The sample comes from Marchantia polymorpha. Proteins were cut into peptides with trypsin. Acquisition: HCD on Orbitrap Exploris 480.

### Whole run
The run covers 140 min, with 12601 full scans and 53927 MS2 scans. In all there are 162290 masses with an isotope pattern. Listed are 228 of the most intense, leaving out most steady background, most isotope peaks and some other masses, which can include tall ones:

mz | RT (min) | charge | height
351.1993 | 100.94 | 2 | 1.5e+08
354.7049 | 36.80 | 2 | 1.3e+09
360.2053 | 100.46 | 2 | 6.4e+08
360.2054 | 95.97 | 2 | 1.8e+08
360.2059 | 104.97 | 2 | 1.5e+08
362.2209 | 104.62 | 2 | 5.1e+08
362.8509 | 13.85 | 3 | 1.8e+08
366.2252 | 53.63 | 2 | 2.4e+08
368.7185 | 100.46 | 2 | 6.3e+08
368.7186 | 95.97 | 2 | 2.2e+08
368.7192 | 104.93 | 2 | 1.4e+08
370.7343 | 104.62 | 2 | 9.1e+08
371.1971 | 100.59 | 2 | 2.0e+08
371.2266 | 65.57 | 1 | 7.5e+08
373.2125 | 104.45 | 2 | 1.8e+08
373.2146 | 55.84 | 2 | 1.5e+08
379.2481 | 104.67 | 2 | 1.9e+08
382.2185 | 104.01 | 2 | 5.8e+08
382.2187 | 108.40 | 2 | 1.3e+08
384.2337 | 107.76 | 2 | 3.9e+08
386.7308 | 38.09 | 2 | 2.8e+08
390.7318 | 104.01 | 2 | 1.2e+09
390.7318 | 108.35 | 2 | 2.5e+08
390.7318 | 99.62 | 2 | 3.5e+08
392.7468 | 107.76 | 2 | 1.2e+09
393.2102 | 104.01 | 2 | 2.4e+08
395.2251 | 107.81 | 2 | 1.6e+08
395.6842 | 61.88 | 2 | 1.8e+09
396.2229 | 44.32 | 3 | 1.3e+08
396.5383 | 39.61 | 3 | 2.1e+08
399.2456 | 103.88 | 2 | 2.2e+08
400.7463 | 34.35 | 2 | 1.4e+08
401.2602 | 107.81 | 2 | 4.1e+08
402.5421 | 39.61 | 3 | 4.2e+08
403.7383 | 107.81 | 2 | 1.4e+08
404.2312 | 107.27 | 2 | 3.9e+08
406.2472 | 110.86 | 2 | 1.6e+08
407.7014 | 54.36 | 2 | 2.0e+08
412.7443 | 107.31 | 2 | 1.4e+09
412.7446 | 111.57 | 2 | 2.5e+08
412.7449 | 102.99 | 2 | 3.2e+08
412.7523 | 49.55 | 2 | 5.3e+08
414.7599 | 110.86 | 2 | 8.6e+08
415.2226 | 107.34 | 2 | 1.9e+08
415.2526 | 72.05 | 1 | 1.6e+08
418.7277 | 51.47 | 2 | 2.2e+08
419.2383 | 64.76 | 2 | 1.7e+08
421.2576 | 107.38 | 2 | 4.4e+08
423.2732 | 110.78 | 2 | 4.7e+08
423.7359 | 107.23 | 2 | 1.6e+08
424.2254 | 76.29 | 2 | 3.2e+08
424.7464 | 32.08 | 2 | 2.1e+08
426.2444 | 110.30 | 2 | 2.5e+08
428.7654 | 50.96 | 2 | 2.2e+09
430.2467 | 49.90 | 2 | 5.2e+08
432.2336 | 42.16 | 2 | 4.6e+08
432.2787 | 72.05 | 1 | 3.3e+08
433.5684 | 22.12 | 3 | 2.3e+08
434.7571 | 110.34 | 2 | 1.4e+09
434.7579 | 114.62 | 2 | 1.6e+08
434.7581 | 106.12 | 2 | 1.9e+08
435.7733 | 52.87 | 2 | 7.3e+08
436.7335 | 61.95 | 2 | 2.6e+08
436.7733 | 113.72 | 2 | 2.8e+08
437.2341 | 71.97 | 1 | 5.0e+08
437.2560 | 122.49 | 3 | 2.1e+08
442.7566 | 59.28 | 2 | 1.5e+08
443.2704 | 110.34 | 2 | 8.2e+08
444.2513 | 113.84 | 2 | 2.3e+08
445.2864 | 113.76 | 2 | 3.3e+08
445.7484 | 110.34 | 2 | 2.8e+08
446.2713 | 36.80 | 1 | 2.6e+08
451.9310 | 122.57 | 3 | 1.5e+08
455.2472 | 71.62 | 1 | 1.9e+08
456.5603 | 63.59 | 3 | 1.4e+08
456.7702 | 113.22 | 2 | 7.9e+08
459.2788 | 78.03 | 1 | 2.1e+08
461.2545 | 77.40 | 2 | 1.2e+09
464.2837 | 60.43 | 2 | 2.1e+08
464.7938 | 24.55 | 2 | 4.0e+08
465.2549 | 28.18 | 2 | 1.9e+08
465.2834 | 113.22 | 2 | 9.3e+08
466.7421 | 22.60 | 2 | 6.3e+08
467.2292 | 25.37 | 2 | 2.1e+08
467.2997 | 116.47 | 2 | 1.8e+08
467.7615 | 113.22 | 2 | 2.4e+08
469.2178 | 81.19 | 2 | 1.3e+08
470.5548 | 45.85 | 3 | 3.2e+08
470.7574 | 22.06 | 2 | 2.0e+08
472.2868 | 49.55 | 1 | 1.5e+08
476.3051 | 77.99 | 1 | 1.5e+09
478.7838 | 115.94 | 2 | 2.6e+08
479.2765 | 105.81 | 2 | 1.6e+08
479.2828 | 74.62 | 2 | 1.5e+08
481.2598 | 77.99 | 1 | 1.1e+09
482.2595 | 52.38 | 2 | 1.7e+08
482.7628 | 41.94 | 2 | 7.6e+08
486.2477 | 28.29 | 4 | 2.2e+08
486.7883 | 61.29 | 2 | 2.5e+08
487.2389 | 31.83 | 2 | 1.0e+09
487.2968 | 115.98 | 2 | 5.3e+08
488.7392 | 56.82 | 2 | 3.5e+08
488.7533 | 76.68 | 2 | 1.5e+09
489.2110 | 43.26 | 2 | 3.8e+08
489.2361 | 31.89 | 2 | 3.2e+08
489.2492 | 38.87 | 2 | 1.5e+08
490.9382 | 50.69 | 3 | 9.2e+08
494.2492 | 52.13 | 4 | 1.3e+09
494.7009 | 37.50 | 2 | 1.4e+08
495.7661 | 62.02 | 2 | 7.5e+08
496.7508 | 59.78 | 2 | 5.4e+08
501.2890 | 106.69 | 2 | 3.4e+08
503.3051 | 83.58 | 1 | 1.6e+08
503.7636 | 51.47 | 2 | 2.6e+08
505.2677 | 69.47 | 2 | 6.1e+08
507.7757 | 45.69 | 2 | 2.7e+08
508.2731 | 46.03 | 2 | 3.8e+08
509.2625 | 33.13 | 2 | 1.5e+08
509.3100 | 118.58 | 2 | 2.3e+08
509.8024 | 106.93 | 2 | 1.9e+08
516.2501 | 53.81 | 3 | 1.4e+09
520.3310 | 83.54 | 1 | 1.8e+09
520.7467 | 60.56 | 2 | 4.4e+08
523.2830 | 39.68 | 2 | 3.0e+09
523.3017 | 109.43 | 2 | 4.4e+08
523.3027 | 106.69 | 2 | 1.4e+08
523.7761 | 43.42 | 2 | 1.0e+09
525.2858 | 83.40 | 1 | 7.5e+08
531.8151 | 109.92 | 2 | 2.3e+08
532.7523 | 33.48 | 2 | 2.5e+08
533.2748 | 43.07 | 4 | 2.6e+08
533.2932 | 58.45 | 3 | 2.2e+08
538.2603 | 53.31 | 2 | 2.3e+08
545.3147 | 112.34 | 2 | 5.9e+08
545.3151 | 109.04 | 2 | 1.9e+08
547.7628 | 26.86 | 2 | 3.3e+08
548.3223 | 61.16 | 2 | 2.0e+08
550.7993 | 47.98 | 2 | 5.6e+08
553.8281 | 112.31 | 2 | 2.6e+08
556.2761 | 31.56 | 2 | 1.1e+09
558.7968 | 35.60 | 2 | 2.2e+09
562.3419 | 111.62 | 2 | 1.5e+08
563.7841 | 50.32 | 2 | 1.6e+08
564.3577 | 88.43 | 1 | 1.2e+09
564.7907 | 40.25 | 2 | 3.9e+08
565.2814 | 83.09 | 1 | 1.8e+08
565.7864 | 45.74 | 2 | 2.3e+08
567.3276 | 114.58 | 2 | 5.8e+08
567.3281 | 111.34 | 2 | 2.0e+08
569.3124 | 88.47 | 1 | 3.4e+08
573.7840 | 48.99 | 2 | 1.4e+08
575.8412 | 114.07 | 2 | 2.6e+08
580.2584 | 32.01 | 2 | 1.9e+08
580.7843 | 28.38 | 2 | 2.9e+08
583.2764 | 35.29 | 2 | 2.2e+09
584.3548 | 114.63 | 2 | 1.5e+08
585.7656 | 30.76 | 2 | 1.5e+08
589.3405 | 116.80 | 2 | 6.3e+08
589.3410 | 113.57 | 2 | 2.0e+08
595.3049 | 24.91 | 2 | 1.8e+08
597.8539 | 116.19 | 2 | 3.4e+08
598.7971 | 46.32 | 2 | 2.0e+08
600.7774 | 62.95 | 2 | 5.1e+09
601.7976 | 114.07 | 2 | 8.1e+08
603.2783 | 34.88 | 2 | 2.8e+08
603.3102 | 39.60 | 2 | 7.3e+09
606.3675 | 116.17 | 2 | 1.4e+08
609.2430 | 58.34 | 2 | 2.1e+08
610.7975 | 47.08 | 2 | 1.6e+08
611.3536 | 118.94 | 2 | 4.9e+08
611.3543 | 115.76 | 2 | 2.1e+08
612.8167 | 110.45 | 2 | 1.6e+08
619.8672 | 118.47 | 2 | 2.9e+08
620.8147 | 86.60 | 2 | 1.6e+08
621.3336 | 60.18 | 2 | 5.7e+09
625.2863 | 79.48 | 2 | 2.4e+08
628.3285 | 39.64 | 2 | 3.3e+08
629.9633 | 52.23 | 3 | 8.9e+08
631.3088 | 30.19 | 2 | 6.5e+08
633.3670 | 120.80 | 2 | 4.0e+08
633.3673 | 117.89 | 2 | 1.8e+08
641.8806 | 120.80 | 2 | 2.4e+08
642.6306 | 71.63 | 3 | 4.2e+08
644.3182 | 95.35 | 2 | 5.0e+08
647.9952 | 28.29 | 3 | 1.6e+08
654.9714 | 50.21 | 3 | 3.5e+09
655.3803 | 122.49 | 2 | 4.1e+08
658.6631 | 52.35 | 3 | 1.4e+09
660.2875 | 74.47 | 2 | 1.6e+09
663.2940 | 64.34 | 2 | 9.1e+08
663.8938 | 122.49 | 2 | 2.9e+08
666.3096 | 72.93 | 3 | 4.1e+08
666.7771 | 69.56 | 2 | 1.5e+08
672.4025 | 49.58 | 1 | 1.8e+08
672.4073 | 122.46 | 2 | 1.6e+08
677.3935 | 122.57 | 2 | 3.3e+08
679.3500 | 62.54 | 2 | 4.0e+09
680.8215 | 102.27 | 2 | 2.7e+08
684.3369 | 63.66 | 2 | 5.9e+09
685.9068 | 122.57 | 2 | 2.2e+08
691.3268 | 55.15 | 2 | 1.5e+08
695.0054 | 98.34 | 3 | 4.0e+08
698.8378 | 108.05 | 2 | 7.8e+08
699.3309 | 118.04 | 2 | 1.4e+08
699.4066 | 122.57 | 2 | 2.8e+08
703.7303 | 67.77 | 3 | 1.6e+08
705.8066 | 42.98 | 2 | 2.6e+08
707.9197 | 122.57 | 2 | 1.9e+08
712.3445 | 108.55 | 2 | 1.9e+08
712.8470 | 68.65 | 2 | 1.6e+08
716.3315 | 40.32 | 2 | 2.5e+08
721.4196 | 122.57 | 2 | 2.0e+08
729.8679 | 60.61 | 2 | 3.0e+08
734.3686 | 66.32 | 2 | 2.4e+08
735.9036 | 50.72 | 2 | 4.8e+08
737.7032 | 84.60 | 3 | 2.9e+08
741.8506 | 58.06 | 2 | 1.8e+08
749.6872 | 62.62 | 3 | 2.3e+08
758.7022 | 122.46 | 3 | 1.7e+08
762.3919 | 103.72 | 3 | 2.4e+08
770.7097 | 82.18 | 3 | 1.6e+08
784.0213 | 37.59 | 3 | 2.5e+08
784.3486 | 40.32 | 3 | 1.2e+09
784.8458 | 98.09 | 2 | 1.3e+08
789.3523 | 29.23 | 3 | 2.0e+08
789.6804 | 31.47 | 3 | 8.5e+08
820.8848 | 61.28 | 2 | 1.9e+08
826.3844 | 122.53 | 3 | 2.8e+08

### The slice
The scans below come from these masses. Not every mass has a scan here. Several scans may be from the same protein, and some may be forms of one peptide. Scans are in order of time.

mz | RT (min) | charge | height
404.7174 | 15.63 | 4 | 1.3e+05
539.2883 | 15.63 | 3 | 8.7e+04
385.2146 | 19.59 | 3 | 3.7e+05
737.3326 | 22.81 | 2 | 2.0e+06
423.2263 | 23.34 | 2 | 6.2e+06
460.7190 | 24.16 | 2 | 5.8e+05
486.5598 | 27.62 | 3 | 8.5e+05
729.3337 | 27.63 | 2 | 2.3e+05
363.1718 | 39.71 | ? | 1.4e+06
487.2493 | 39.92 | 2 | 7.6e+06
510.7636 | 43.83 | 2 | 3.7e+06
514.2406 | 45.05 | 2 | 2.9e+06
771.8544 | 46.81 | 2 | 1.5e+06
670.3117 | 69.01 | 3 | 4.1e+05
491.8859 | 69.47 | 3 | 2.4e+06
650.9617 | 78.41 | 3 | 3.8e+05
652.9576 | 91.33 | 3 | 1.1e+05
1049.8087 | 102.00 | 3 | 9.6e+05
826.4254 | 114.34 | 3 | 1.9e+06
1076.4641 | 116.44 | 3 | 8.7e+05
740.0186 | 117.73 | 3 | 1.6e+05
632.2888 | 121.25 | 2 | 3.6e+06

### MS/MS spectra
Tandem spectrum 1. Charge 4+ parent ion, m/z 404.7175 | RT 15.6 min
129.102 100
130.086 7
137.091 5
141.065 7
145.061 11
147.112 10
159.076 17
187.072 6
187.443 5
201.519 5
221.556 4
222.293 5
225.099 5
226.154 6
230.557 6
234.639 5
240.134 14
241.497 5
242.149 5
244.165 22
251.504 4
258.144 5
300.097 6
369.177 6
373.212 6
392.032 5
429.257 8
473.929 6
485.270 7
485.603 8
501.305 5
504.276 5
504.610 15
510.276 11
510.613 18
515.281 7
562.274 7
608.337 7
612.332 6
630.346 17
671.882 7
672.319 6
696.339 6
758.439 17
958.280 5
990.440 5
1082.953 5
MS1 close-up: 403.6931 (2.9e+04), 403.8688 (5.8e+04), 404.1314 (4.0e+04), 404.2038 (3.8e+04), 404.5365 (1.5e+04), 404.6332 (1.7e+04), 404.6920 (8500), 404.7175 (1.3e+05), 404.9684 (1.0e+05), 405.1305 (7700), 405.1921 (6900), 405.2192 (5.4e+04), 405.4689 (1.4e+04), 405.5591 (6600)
Candidates, best first:
1. SGEKEEVVKEEKPK - 0.99
Source protein: Signal peptidase complex subunit 2 (Mp_1g06520, A0AAF6AM81)
Annotated peaks: {"y1-18": 129.102, "y1-17": 130.086, "b2": 145.061, "y1": 147.112, "y2-18": 226.154, "y4-18^2+": 242.149, "y2": 244.165, "y7^2+": 429.257, "y4": 501.305, "y13^3+": 510.276, "y13^3+ M+1": 510.613, "int KEEK": 515.281, "y5-18": 612.332, "y5": 630.346, "y11^2+": 671.882, "y6": 758.439}

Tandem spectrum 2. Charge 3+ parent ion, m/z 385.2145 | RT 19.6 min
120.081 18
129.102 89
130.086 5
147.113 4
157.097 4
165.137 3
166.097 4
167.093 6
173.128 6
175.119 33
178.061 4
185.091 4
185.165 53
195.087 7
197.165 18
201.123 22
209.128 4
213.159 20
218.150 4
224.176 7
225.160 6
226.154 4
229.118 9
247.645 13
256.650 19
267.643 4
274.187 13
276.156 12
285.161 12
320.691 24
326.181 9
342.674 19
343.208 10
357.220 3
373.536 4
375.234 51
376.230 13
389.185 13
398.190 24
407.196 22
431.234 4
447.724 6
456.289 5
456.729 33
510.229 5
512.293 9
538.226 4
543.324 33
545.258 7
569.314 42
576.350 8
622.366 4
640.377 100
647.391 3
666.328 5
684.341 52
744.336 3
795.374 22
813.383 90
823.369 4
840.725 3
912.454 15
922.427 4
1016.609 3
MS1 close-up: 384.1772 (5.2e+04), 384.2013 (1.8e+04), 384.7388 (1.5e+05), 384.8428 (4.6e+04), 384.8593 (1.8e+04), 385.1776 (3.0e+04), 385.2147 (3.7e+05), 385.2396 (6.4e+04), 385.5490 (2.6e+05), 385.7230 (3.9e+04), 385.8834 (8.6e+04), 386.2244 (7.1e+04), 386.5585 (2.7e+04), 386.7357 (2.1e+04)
Candidates, best first:
1. KLVEDGHTVR - 0.99
Source protein: DUF1731 domain-containing protein (AXG93_786s1230, A0A176WIY7)
Annotated peaks: {"int GH-28": 167.093, "int TV-28": 173.128, "y1": 175.119, "int LV-28": 185.165, "int GH": 195.087, "int TV": 201.123, "int LV": 213.159, "b2-18": 224.176, "b2-17": 225.160, "int VE": 229.118, "y4-18^2+": 247.645, "y4^2+": 256.650, "y2": 274.187, "y5-18^2+": 276.156, "y5^2+": 285.161, "y6^2+": 342.674, "y3-18": 357.220, "y3": 375.234, "y7-18^2+": 398.190, "y7^2+": 407.196, "y8-18^2+": 447.724, "y8^2+": 456.729, "y4": 512.293, "y5": 569.314, "y6-18": 666.328, "y6": 684.341, "y7-18": 795.374, "y7": 813.383, "y8": 912.454}

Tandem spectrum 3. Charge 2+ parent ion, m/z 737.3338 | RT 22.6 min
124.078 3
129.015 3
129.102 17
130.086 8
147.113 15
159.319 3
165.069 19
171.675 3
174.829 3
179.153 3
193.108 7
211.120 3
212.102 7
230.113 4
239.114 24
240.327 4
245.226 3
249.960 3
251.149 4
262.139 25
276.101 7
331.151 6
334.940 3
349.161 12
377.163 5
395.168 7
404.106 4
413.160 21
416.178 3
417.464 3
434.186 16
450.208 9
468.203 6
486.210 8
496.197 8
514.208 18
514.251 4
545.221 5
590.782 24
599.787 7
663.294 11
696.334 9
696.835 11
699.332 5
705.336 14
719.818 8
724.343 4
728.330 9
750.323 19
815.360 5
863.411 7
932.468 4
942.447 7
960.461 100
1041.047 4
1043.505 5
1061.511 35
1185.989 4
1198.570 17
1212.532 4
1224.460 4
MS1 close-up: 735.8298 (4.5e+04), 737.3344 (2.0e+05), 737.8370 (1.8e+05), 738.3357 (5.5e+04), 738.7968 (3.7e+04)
Candidates, best first:
1. M[Oxidation]QHTPLSTQGDDK - 0.99
Source protein: VHS domain-containing protein (AXG93_638s1330, A0A176W539)
Annotated peaks: {"y1-18": 129.102, "y1-17": 130.086, "y1": 147.113, "int HT-28": 211.120, "b2-64": 212.102, "int TQ": 230.113, "int HT": 239.114, "y2": 262.139, "b2": 276.101, "b3-64": 349.161, "y3": 377.163, "b3": 413.160, "y4-18": 416.178, "y4": 434.186, "b4-64": 450.208, "a4": 486.210, "b4-18": 496.197, "b4": 514.208, "y5-17": 545.221, "y11-18^2+": 590.782, "y11^2+": 599.787, "y6": 663.294, "precursor-64^2+": 705.336, "b6": 724.343, "precursor-18^2+": 728.330, "y7": 750.323, "y8": 863.411, "y9-18": 942.447, "y9": 960.461, "y10-18": 1043.505, "y10": 1061.511, "y11": 1198.570, "b11": 1212.532}

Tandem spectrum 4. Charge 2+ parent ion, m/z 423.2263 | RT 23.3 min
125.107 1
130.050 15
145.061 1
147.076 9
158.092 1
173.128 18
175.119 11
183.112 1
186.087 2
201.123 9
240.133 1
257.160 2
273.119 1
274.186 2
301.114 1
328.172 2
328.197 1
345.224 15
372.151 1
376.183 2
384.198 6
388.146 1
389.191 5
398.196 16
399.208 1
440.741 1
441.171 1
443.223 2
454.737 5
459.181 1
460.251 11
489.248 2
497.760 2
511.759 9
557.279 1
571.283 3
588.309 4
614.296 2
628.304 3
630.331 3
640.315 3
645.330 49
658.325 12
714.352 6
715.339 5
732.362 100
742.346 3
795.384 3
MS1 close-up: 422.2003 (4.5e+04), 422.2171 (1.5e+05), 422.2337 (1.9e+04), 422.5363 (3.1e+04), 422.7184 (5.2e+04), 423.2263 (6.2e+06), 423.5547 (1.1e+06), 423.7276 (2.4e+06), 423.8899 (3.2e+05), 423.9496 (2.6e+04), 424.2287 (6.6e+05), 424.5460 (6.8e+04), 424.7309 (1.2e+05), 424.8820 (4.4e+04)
Candidates, best first:
1. ISGQDAVR - 0.99
Source protein: VHS domain-containing protein (AXG93_638s1330, A0A176W539)
Annotated peaks: {"int SG": 145.061, "y1-17": 158.092, "a2": 173.128, "y1": 175.119, "b2-18": 183.112, "int GQ": 186.087, "b2": 201.123, "b3-18": 240.133, "y2-17": 257.160, "int SGQ": 273.119, "y2": 274.186, "int GQD": 301.114, "y3-17": 328.197, "y3": 345.224, "int GQDA": 372.151, "int SGQD": 388.146, "y4-17": 443.223, "y4": 460.251, "y5-17": 571.283, "y5": 588.309, "y6-17": 628.304, "y6": 645.330, "y7-18": 714.352, "y7-17": 715.339, "y7": 732.362}

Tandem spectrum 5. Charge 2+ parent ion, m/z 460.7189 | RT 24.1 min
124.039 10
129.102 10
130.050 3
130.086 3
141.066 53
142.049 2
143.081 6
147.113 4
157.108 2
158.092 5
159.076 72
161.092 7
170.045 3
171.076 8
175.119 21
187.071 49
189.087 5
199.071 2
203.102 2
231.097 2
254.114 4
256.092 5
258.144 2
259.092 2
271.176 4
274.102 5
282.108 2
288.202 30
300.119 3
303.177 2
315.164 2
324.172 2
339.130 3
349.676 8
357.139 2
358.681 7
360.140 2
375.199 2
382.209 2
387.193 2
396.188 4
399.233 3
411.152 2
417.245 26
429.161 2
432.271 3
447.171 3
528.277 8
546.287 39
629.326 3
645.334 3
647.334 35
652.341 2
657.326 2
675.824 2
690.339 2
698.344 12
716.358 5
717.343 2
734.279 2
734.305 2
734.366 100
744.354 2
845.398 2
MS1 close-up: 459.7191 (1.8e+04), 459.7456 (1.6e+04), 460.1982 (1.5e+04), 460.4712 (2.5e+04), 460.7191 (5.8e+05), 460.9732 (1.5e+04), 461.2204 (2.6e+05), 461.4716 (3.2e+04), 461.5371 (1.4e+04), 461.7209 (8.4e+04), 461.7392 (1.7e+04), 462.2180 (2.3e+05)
Candidates, best first:
1. GESTEELR - 0.99
Source protein: VHS domain-containing protein (AXG93_638s1330, A0A176W539)
Annotated peaks: {"y1-18": 157.108, "y1-17": 158.092, "a2": 159.076, "int ST-28": 161.092, "int ST-18": 171.076, "y1": 175.119, "b2": 187.071, "int ST": 189.087, "int TE-28": 203.102, "int TE": 231.097, "b3-18": 256.092, "int EE": 259.092, "y2-17": 271.176, "b3": 274.102, "y2": 288.202, "y5-18^2+": 315.164, "y5^2+": 324.172, "b4-18": 357.139, "y6-18^2+": 358.681, "int TEE": 360.140, "y3-18": 399.233, "y3": 417.245, "int ESTE": 447.171, "y4-18": 528.277, "y4": 546.287, "y5-18": 629.326, "y5": 647.334, "y6-18": 716.358, "y6-17": 717.343, "y6": 734.366, "y7-18": 845.398}

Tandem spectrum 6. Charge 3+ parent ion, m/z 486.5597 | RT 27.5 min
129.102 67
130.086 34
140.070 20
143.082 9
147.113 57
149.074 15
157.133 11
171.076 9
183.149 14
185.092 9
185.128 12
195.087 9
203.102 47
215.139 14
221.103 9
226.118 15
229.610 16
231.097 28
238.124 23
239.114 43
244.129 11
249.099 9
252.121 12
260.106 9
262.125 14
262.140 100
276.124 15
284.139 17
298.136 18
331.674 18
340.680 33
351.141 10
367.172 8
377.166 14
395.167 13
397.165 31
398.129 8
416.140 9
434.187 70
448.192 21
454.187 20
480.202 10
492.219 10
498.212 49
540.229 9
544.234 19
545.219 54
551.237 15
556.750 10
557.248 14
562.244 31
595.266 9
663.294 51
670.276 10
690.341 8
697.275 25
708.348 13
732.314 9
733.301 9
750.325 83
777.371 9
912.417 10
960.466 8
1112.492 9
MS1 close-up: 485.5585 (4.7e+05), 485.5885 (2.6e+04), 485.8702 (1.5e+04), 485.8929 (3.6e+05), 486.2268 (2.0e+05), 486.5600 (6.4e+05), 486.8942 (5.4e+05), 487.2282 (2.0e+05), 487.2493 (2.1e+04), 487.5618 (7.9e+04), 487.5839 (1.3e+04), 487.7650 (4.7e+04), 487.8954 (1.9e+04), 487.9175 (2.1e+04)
Compared with scan 3, the neutral mass is about 16.00 Da lighter. Recurring here: that scan's y1, y2, y3, y4, y6, y7 and y9. Shifted by that mass: scan 3's b2 to 260.106, b3 to 397.165, b4 to 498.212, b6 to 708.348.
Candidates, best first:
1. MQHTPLSTQGDDK - 0.99
Source protein: VHS domain-containing protein (AXG93_638s1330, A0A176W539)
Annotated peaks: {"y1-18": 129.102, "y1-17": 130.086, "y1": 147.113, "int HT-18": 221.103, "int HT": 239.114, "y2-18": 244.129, "b2": 260.106, "y2": 262.140, "b5^2+": 298.136, "int QHT": 367.172, "y3": 377.166, "b3": 397.165, "int QGDD": 416.140, "y4": 434.187, "b4-18": 480.202, "b4": 498.212, "y5-18": 544.234, "y5-17": 545.219, "y5": 562.244, "b5": 595.266, "y6": 663.294, "b6-18": 690.341, "b6": 708.348, "y7-18": 732.314, "y7-17": 733.301, "y7": 750.325, "b7-18": 777.371, "y9": 960.466}

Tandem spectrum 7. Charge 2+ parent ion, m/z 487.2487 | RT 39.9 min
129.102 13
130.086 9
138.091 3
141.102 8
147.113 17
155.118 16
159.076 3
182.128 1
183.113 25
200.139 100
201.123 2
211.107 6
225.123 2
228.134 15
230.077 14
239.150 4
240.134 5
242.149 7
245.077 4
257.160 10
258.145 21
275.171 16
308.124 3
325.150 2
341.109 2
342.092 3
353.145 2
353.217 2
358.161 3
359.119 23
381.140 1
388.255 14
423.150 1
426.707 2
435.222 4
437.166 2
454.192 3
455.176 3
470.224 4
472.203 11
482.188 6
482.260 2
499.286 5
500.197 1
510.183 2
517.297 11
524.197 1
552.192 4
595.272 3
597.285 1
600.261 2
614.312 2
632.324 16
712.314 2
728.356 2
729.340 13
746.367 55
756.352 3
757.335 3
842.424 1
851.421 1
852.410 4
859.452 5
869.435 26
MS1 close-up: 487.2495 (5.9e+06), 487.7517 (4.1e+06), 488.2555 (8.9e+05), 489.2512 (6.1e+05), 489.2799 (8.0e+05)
Candidates, best first:
1. NLNDELQK - 0.99
Source protein: VHS domain-containing protein (AXG93_638s1330, A0A176W539)
Annotated peaks: {"y1-18": 129.102, "y1-17": 130.086, "y1": 147.113, "a2": 200.139, "b2-17": 211.107, "b2": 228.134, "int ND": 230.077, "int LQ": 242.149, "int DE": 245.077, "y2-18": 257.160, "y2-17": 258.145, "y2": 275.171, "b3-17": 325.150, "int NDE-18": 341.109, "int DEL": 358.161, "int NDE": 359.119, "y3": 388.255, "int LNDE": 472.203, "y4-18": 499.286, "y4": 517.297, "y5-18": 614.312, "y5": 632.324, "y6-18": 728.356, "y6-17": 729.340, "y6": 746.367, "y7-17": 842.424, "y7": 859.452}

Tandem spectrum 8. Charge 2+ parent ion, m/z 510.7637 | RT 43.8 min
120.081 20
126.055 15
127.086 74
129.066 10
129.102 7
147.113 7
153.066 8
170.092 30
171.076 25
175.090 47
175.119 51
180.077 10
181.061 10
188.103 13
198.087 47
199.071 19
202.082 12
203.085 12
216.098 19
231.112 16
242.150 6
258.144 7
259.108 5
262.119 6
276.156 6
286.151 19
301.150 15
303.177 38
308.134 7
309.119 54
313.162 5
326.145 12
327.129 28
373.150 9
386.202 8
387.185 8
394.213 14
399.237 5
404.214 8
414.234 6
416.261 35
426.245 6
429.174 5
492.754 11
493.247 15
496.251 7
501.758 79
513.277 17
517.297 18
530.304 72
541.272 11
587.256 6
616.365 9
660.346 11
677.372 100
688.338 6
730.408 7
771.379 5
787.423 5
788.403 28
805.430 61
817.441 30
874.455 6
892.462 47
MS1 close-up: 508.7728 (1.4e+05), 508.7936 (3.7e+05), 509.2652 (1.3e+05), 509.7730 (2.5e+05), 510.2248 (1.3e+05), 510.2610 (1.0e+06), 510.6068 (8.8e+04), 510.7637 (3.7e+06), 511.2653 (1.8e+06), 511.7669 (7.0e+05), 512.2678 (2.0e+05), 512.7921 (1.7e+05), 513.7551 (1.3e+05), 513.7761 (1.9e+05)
Candidates, best first:
1. QSQFNLQR - 0.99
Source protein: VHS domain-containing protein (AXG93_638s1330, A0A176W539)
Annotated peaks: {"Imm-F": 120.081, "y1": 175.119, "a2": 188.103, "b2-18": 198.087, "b2-17": 199.071, "b2": 216.098, "int LQ": 242.150, "int FN": 262.119, "y2-17": 286.151, "y2": 303.177, "b3-18": 326.145, "b3-17": 327.129, "y3-17": 399.237, "y3": 416.261, "precursor-18^2+": 501.758, "y4-17": 513.277, "y4": 530.304, "b5-18": 587.256, "y5-17": 660.346, "y5": 677.372, "y6-17": 788.403, "y6": 805.430, "y7-18": 874.455, "y7": 892.462}

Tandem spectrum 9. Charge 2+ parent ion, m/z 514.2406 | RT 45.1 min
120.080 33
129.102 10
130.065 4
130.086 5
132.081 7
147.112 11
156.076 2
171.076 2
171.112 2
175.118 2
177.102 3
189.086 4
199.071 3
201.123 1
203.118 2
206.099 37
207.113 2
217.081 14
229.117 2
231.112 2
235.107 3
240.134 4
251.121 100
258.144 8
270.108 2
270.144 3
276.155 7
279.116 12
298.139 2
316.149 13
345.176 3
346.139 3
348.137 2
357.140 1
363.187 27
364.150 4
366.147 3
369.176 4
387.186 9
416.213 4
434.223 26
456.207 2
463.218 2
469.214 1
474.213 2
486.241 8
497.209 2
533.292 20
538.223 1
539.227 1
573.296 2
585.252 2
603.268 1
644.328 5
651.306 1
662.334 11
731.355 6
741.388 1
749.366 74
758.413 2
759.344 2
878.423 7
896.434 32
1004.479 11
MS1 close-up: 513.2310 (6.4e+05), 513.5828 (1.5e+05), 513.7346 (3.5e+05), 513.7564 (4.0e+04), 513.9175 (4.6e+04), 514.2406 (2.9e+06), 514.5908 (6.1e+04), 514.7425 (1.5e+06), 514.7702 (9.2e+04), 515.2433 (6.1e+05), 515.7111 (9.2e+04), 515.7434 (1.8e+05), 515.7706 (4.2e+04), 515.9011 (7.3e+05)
Candidates, best first:
1. MFSEVASEK - 0.99
Source protein: VHS domain-containing protein (AXG93_638s1330, A0A176W539)
Annotated peaks: {"Imm-F": 120.080, "y1-18": 129.102, "y1-17": 130.086, "y1": 147.112, "int VA": 171.112, "int SE-28": 189.086, "int SE-18": 199.071, "int EV-28": 201.123, "int FS-28": 207.113, "int SE": 217.081, "int EV": 229.117, "int FS": 235.107, "a2": 251.121, "y2-18": 258.144, "y2": 276.155, "b2": 279.116, "int SEV-18": 298.139, "int SEV": 316.149, "y3-18": 345.176, "int FSE-18": 346.139, "b3-18": 348.137, "y3": 363.187, "int FSE": 364.150, "b3": 366.147, "int SEVA": 387.186, "y4-18": 416.213, "y4": 434.223, "int FSEV": 463.218, "y5": 533.292, "y6-18": 644.328, "y6": 662.334, "y7-18": 731.355, "y7": 749.366, "y8-18": 878.423, "y8": 896.434}

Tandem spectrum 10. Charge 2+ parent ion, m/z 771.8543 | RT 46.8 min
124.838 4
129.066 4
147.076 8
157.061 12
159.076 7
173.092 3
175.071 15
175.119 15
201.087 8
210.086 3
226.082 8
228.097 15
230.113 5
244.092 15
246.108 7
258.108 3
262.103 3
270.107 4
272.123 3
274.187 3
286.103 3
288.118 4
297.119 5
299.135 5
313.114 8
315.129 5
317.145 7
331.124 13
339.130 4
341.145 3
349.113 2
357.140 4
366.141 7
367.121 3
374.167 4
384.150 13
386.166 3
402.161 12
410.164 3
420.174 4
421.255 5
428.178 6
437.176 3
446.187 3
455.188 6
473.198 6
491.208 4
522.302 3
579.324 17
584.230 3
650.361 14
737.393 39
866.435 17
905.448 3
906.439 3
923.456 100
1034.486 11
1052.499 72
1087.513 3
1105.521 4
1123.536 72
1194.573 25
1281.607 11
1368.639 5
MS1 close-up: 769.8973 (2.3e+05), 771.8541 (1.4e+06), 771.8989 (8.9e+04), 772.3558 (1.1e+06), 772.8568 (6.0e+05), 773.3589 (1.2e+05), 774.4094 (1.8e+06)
Candidates, best first:
1. SSSSAAEGESAGTFVR - 0.99
Source protein: RING-CH-type domain-containing protein (AXG93_2958s1240, A0A176VFM1)
Annotated peaks: {"int AG": 129.066, "a2": 147.076, "b2-18": 157.061, "int SA": 159.076, "int AE-28": 173.092, "b2": 175.071, "y1": 175.119, "int AE": 201.087, "int SSA-18": 228.097, "int SAA": 230.113, "b3-18": 244.092, "int SSA": 246.108, "int AEG": 258.108, "b3": 262.103, "int ESA-18": 270.107, "int AAE": 272.123, "y2": 274.187, "int ESA": 288.118, "int SSAA": 317.145, "b4-18": 331.124, "b5-18": 402.161, "b5": 420.174, "y3": 421.255, "b6-18": 473.198, "b6": 491.208, "y4": 522.302, "y5": 579.324, "y6": 650.361, "y7": 737.393, "y8": 866.435, "y9-18": 905.448, "y9": 923.456, "y10-18": 1034.486, "y10": 1052.499, "y11-18": 1105.521, "y11": 1123.536, "y12": 1194.573, "y13": 1281.607, "y14": 1368.639}

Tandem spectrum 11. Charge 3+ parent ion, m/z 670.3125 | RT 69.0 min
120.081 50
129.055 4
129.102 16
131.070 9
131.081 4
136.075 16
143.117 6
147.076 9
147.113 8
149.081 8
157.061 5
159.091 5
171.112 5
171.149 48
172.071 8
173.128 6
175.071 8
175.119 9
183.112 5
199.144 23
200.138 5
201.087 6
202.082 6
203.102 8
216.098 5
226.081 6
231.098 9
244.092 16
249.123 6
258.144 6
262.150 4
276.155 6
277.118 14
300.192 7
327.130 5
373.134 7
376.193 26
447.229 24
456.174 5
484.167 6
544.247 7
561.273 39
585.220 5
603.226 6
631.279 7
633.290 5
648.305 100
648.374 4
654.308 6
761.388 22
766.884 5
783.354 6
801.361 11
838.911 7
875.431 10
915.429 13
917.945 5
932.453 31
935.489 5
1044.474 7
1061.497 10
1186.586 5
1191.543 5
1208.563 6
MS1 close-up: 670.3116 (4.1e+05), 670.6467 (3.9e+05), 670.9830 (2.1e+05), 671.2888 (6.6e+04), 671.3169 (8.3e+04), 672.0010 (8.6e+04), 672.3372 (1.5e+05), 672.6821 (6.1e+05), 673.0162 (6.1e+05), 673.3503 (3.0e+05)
Candidates, best first:
1. VVTEN[Deamidated]GAEFEGNLSNAGGSR - 0.90
Source protein: RING-CH-type domain-containing protein (AXG93_2958s1240, A0A176VFM1)
Annotated peaks: {"Imm-F": 120.081, "a2": 171.149, "int GN": 172.071, "y1": 175.119, "b2": 199.144, "int AE": 201.087, "int SN": 202.082, "int TE-28": 203.102, "int TE": 231.098, "int N[Deamidated]GA": 244.092, "int EF-28": 249.123, "y2": 262.150, "int EF": 277.118, "b3": 300.192, "int EN[Deamidated]GA": 373.134, "y4": 376.193, "y5": 447.229, "y6-17": 544.247, "y6": 561.273, "y7-17": 631.279, "y7": 648.305, "b7-18": 654.308, "y8": 761.388, "b8-18": 783.354, "b8": 801.361, "y9": 875.431, "y10-17": 915.429, "y10": 932.453, "y11-17": 1044.474, "y11": 1061.497, "y12-17": 1191.543, "y12": 1208.563}

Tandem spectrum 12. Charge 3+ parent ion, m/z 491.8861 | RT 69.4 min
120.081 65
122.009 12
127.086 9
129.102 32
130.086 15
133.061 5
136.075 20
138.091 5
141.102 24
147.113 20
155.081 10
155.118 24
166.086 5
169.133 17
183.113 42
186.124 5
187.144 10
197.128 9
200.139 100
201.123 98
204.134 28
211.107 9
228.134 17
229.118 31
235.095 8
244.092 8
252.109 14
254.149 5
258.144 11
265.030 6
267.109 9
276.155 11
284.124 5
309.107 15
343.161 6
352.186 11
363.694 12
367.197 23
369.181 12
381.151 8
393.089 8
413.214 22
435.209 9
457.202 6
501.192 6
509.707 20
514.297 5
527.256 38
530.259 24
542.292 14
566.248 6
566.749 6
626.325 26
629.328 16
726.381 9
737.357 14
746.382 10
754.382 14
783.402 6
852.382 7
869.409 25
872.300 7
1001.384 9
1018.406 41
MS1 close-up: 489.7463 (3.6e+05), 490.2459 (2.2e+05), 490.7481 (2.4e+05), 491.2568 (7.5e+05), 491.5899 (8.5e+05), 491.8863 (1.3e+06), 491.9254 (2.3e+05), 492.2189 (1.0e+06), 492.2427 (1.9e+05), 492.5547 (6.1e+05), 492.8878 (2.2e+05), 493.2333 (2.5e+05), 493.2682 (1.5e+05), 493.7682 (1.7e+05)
Candidates, best first:
1. NLDLC[Methylthio]DQVNHEK - 0.99
Source protein: VHS domain-containing protein (AXG93_638s1330, A0A176W539)
Annotated peaks: {"y1-18": 129.102, "y1-17": 130.086, "y1": 147.113, "a2": 200.139, "b2-17": 211.107, "b2": 228.134, "y2-18": 258.144, "y2": 276.155, "b3": 343.161, "y6-17^2+": 369.181, "int NHE": 381.151, "int C[Methylthio]DQ": 393.089, "y3": 413.214, "y7^2+": 435.209, "int DQVN": 457.202, "y8-17^2+": 501.192, "y8^2+": 509.707, "y4": 527.256, "y9^2+": 566.248, "y9^2+ M+1": 566.749, "y5": 626.325, "y6-17": 737.357, "y6": 754.382, "y7-17": 852.382, "y7": 869.409, "y8-17": 1001.384, "y8": 1018.406}

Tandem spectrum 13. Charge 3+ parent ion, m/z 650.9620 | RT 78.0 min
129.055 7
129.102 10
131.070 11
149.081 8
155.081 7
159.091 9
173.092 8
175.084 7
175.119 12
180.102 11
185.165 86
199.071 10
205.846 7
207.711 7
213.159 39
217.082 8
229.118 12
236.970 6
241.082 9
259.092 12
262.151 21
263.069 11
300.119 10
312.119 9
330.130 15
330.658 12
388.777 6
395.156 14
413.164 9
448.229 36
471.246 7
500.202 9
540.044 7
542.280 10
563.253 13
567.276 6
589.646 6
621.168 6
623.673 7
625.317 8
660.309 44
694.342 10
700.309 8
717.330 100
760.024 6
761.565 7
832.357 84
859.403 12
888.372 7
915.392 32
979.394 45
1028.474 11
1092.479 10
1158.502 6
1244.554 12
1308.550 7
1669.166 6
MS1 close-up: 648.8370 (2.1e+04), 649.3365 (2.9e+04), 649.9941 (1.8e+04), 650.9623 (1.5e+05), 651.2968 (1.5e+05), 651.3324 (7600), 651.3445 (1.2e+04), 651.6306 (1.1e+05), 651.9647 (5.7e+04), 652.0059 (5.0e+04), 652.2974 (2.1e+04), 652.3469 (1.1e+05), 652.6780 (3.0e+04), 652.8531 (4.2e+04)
Candidates, best first:
1. IVEEATSEIM[Oxidation]DGPDWSR - 0.99
Source protein: VHS domain-containing protein (AXG93_638s1330, A0A176W539)
Annotated peaks: {"int GP": 155.081, "Imm-W": 159.091, "int AT": 173.092, "y1": 175.119, "a2": 185.165, "int SE-18": 199.071, "b2": 213.159, "int SE": 217.082, "int VE": 229.118, "int EE-18": 241.082, "int EE": 259.092, "y2": 262.151, "int M[Oxidation]D": 263.069, "int EEA-18": 312.119, "int EEA": 330.130, "y5^2+": 330.658, "y3": 448.229, "b4": 471.246, "b5": 542.280, "y4": 563.253, "b6-18": 625.317, "y5": 660.309, "y6-17": 700.309, "y6": 717.330, "y7": 832.357, "b8": 859.403, "y8-64": 915.392, "y8": 979.394, "y9-64": 1028.474, "y9": 1092.479, "y11-64": 1244.554, "y11": 1308.550}

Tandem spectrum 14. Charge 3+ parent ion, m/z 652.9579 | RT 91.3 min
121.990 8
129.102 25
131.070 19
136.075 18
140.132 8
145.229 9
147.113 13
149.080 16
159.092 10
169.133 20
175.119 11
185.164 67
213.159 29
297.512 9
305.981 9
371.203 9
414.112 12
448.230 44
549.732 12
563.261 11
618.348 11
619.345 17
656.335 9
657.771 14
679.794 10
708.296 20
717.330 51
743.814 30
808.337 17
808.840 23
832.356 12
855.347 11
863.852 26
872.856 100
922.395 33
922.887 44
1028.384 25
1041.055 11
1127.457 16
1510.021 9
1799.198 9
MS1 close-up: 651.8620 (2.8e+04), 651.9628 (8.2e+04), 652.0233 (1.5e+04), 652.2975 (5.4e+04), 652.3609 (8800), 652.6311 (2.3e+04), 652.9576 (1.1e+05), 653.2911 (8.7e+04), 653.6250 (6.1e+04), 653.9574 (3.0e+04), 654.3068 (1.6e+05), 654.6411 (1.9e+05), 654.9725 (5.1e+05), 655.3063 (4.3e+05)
Relative to scan 13, this peptide measures about 5.99 Da heavier. The peaks in common include that scan's b2, y1, y3, y4, y6 and y7.
Candidates, best first:
1. IVEEATSEIMDGPDWSR and a sodium ion in place of a proton (+21.982 Da), position not fixed by the fragments - 0.90
Source protein: VHS domain-containing protein (AXG93_638s1330, A0A176W539)
Annotated peaks: {"Imm-W": 159.092, "y1": 175.119, "a2": 185.164, "b2": 213.159, "y3": 448.230, "y4": 563.261, "y11^2+": 657.771, "y12^2+": 708.296, "y6": 717.330, "y13^2+": 743.814, "y14^2+": 808.337, "y14^2+ M+1": 808.840, "y7": 832.356, "y15-18^2+": 863.852, "y15^2+": 872.856, "y16^2+": 922.395}

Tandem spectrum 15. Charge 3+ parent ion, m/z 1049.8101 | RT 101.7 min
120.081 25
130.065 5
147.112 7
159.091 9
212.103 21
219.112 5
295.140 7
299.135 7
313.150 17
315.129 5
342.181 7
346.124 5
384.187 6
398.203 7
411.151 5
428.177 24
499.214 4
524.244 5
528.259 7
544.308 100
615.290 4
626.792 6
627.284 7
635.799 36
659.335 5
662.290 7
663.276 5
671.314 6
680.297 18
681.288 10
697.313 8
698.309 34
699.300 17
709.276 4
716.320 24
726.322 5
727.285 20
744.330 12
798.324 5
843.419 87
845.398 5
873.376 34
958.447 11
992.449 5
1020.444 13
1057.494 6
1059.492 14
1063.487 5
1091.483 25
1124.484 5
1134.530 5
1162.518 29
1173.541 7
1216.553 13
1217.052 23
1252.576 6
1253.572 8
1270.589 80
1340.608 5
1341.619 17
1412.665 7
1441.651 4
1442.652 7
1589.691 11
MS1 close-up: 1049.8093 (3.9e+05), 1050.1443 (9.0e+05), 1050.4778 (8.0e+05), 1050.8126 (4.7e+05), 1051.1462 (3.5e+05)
Candidates, best first:
1. GTSSPNTAPPFWSEEFAAPNTDPSDPSNVK - 0.90
Source protein: VHS domain-containing protein (AXG93_638s1330, A0A176W539)
Annotated peaks: {"Imm-F": 120.081, "y1": 147.112, "Imm-W": 159.091, "int PN": 212.103, "int FA": 219.112, "int PNT-18": 295.140, "int SPN": 299.135, "int PNT": 313.150, "b4-18": 315.129, "int PPF": 342.181, "int SEE": 346.124, "int PNTA": 384.187, "int PSNV": 398.203, "int PNTD": 428.177, "int PPFW": 528.259, "y5": 544.308, "int PPFWS": 615.290, "y12-18^2+": 626.792, "y12^2+": 635.799, "y6": 659.335, "y13^2+": 671.314, "b8-18": 698.309, "b8-17": 699.300, "b8": 716.320, "int PPFWSE": 744.330, "y8": 843.419, "y9": 958.447, "b11": 1057.494, "y10": 1059.492, "y11": 1173.541, "y22^2+": 1216.553, "y22^2+ M+1": 1217.052, "y12-18": 1252.576, "y12-17": 1253.572, "y12": 1270.589, "y13": 1341.619, "y14": 1412.665, "y27-18^2+": 1442.652}

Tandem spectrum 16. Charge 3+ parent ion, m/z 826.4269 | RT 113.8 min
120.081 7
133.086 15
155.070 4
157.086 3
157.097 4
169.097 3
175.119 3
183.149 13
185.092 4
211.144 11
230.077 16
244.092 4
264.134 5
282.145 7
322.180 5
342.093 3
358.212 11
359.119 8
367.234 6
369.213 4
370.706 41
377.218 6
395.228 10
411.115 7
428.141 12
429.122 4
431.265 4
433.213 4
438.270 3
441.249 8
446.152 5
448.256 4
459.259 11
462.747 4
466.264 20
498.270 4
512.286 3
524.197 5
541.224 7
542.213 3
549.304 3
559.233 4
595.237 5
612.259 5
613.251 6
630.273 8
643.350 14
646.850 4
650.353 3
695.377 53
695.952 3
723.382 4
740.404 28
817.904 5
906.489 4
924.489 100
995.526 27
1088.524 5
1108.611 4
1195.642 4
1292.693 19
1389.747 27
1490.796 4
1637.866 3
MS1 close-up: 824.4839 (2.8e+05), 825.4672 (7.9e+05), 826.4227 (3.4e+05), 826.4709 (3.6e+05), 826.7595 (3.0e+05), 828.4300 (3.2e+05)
Candidates, best first:
1. DNESLAPIFTPPSIAPSPPIGSNR - 0.99
Source protein: VHS domain-containing protein (AXG93_638s1330, A0A176W539)
Annotated peaks: {"Imm-F": 120.081, "int PS-28": 157.097, "int AP": 169.097, "y1": 175.119, "int PI-28": 183.149, "int PS": 185.092, "int PI": 211.144, "b2": 230.077, "int NE": 244.092, "int PPS-18": 264.134, "int PPS": 282.145, "y6^2+": 322.180, "b3-17": 342.093, "int PIF": 358.212, "b3": 359.119, "int SLAP": 369.213, "y7^2+": 370.706, "int PPSI": 395.228, "b4-18": 428.141, "b4-17": 429.122, "y4": 433.213, "b4": 446.152, "int PIFT": 459.259, "y9^2+": 462.747, "int PPSIA": 466.264, "y10^2+": 498.270, "b5-18": 541.224, "b5-17": 542.213, "int PSPPIG": 549.304, "b5": 559.233, "b6-18": 612.259, "b6-17": 613.251, "b6": 630.273, "y6": 643.350, "y13^2+": 646.850, "y14^2+": 695.377, "y7-17": 723.382, "y7": 740.404, "y9": 924.489, "y10": 995.526, "b10": 1088.524, "y11": 1108.611, "y12": 1195.642, "y13": 1292.693, "y14": 1389.747, "y15": 1490.796, "y16": 1637.866}

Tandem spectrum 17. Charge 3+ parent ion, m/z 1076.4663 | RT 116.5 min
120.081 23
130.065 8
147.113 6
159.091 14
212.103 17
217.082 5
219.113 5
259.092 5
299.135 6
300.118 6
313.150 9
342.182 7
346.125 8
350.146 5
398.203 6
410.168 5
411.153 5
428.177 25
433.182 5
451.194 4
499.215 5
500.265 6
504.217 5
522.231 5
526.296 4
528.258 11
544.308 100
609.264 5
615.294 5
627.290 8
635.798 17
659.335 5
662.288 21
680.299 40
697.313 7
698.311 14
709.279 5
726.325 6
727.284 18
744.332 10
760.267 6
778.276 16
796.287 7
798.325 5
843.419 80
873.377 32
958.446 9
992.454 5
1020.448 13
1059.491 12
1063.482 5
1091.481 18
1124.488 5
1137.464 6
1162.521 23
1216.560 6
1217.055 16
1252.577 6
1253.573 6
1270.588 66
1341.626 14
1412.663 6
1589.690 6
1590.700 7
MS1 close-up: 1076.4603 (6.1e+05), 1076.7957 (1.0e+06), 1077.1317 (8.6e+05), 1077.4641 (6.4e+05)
Compared with scan 15, the neutral mass is about 79.97 Da heavier. Shared peaks include that scan's y8, y9, y10, y12, y12^2+, y13, y14 and y22^2+. Moved by the same mass: scan 15's b8 to 796.287, b11 to 1137.464.
Candidates, best first:
1. GTSS[Phospho]PNTAPPFWSEEFAAPNTDPSDPSNVK - 0.70
2. GTS[Phospho]SPNTAPPFWSEEFAAPNTDPSDPSNVK - 0.15
The fragments leave the site open.
Source protein: VHS domain-containing protein (AXG93_638s1330, A0A176W539)
Annotated peaks (top candidate): {"Imm-F": 120.081, "y1": 147.113, "Imm-W": 159.091, "int PN": 212.103, "int SE": 217.082, "int FA": 219.113, "int EE": 259.092, "int PSN": 299.135, "int DPS": 300.118, "int PNT": 313.150, "int PPF": 342.182, "int SEE": 346.125, "int PSNV": 398.203, "int PNTD": 428.177, "y5-18": 526.296, "int PPFW": 528.258, "y5": 544.308, "int PPFWS": 615.294, "y12-17^2+": 627.290, "y12^2+": 635.798, "y6": 659.335, "b8-98": 698.311, "int PPFWSE": 744.332, "b8-18": 778.276, "b8": 796.287, "y8": 843.419, "y9": 958.446, "y10": 1059.491, "b11": 1137.464, "y22^2+": 1216.560, "y22^2+ M+1": 1217.055, "y12-18": 1252.577, "y12-17": 1253.573, "y12": 1270.588, "y13": 1341.626, "y14": 1412.663}

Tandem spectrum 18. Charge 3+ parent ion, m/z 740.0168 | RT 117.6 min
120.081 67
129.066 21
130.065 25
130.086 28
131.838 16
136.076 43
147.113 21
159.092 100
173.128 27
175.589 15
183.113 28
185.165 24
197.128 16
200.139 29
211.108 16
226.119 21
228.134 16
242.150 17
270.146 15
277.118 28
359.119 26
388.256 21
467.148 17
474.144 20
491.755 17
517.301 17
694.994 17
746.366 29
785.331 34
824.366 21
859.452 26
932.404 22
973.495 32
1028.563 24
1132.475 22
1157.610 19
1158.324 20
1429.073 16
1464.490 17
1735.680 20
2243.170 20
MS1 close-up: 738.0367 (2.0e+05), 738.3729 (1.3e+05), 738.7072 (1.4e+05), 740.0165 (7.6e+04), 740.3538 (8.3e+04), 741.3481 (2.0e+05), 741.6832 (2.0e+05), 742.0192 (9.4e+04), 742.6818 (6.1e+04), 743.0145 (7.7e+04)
Relative to scan 7, the neutral mass is about 1244.55 Da heavier. Shared peaks include scan 7's y1, y3, y4, y6 and y7.
Candidates, best first:
1. AGDDDPTLFEALNLNDELQK - 0.99
Source protein: VHS domain-containing protein (AXG93_638s1330, A0A176W539)
Annotated peaks: {"Imm-F": 120.081, "b2": 129.066, "y1-17": 130.086, "y1": 147.113, "b4": 359.119, "y3": 388.256, "b5": 474.144, "y4": 517.301, "y6": 746.366, "b8": 785.331, "y7": 859.452, "b9": 932.404, "y8": 973.495, "b11": 1132.475, "y10": 1157.610}

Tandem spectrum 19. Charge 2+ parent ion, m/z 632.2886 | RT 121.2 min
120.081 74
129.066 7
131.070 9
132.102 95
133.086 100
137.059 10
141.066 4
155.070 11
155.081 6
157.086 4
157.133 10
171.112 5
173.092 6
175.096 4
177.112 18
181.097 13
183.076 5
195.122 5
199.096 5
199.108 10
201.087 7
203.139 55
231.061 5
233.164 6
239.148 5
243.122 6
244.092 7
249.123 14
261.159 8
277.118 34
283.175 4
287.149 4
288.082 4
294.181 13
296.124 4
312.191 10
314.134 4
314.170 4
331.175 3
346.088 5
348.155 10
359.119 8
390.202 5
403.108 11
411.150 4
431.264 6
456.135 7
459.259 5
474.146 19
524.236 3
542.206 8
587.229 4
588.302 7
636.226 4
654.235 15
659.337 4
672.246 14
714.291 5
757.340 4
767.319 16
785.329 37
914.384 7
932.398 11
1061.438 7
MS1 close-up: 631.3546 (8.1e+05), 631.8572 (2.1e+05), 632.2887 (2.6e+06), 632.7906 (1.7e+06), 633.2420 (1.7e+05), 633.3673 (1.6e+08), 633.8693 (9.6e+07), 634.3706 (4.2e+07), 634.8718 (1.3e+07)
Against scan 18, the neutral mass is about 954.47 Da lighter. Shared peaks include that scan's b2, b4, b5, b8 and b9. Moved by the same mass: that scan's y10 to 203.139 (y2 here).
Candidates, best first:
1. AGDDDPTLFEAL - 0.99
Source protein: VHS domain-containing protein (AXG93_638s1330, A0A176W539)
Annotated peaks: {"Imm-F": 120.081, "b2": 129.066, "y1": 132.102, "int PT-28": 171.112, "int EA-28": 173.092, "int PT-18": 181.097, "int EA-18": 183.076, "int PT": 199.108, "int EA": 201.087, "y2": 203.139, "int DD": 231.061, "int LF-28": 233.164, "b3": 244.092, "int FE-28": 249.123, "int LF": 261.159, "int FE": 277.118, "int GDD": 288.082, "int PTL-18": 294.181, "int DPT-18": 296.124, "int PTL": 312.191, "int DPT": 314.134, "y3-18": 314.170, "int DDD": 346.088, "int FEA": 348.155, "b4": 359.119, "int LFE": 390.202, "int GDDD": 403.108, "b5-18": 456.135, "int PTLF": 459.259, "b5": 474.146, "int PTLFE": 588.302, "b7-18": 654.235, "int PTLFEA": 659.337, "b7": 672.246, "b8-18": 767.319, "b8": 785.329, "b9-18": 914.384, "b9": 932.398, "b10": 1061.438}

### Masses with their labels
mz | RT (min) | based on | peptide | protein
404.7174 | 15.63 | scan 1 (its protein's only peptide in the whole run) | SGEKEEVVKEEKPK | Signal peptidase complex subunit 2 (A0AAF6AM81) (rests on one peptide)
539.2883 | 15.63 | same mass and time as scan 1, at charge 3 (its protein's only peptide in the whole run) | SGEKEEVVKEEKPK | Signal peptidase complex subunit 2 (A0AAF6AM81) (rests on one peptide)
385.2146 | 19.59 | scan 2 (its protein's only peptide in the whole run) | KLVEDGHTVR | DUF1731 domain-containing protein (A0A176WIY7) (rests on one peptide)
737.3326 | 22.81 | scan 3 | M[Oxidation]QHTPLSTQGDDK | VHS domain-containing protein (A0A176W539)
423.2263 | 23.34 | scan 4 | ISGQDAVR | VHS domain-containing protein (A0A176W539)
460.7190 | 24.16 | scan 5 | GESTEELR | VHS domain-containing protein (A0A176W539)
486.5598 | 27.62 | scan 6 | MQHTPLSTQGDDK | VHS domain-containing protein (A0A176W539)
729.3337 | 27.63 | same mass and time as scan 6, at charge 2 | MQHTPLSTQGDDK | VHS domain-containing protein (A0A176W539)
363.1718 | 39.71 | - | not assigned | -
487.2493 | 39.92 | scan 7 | NLNDELQK | VHS domain-containing protein (A0A176W539)
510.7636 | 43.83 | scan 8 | QSQFNLQR | VHS domain-containing protein (A0A176W539)
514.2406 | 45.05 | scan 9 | MFSEVASEK | VHS domain-containing protein (A0A176W539)
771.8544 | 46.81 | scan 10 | SSSSAAEGESAGTFVR | RING-CH-type domain-containing protein (A0A176VFM1)
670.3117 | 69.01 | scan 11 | VVTEN[Deamidated]GAEFEGNLSNAGGSR | RING-CH-type domain-containing protein (A0A176VFM1)
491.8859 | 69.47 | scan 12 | NLDLC[Methylthio]DQVNHEK | VHS domain-containing protein (A0A176W539)
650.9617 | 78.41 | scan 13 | IVEEATSEIM[Oxidation]DGPDWSR | VHS domain-containing protein (A0A176W539)
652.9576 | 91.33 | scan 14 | IVEEATSEIMDGPDWSR + a sodium ion in place of a proton (+21.982 Da) (site open) | VHS domain-containing protein (A0A176W539)
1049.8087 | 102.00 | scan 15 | GTSSPNTAPPFWSEEFAAPNTDPSDPSNVK | VHS domain-containing protein (A0A176W539)
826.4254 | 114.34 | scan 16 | DNESLAPIFTPPSIAPSPPIGSNR | VHS domain-containing protein (A0A176W539)
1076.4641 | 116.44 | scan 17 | GTSS[Phospho]PNTAPPFWSEEFAAPNTDPSDPSNVK (site uncertain) | VHS domain-containing protein (A0A176W539)
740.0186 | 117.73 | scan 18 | AGDDDPTLFEALNLNDELQK | VHS domain-containing protein (A0A176W539)
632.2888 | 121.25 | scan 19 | AGDDDPTLFEAL | VHS domain-containing protein (A0A176W539)

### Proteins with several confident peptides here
- Scans 3, 4, 5, 6, 7, 8, 9, 12, 13, 14, 15, 16, 17, 18 and 19: 12 peptides of VHS domain-containing protein (AXG93_638s1330, A0A176W539). These scans cover residues 257-293, 324-332, 362-369, 392-445, 485-492, 497-516 and 584-596 of its 614 residues.
- Scans 10 and 11: 2 peptides of RING-CH-type domain-containing protein (AXG93_2958s1240, A0A176VFM1). These scans cover residues 84-119 of its 341 residues.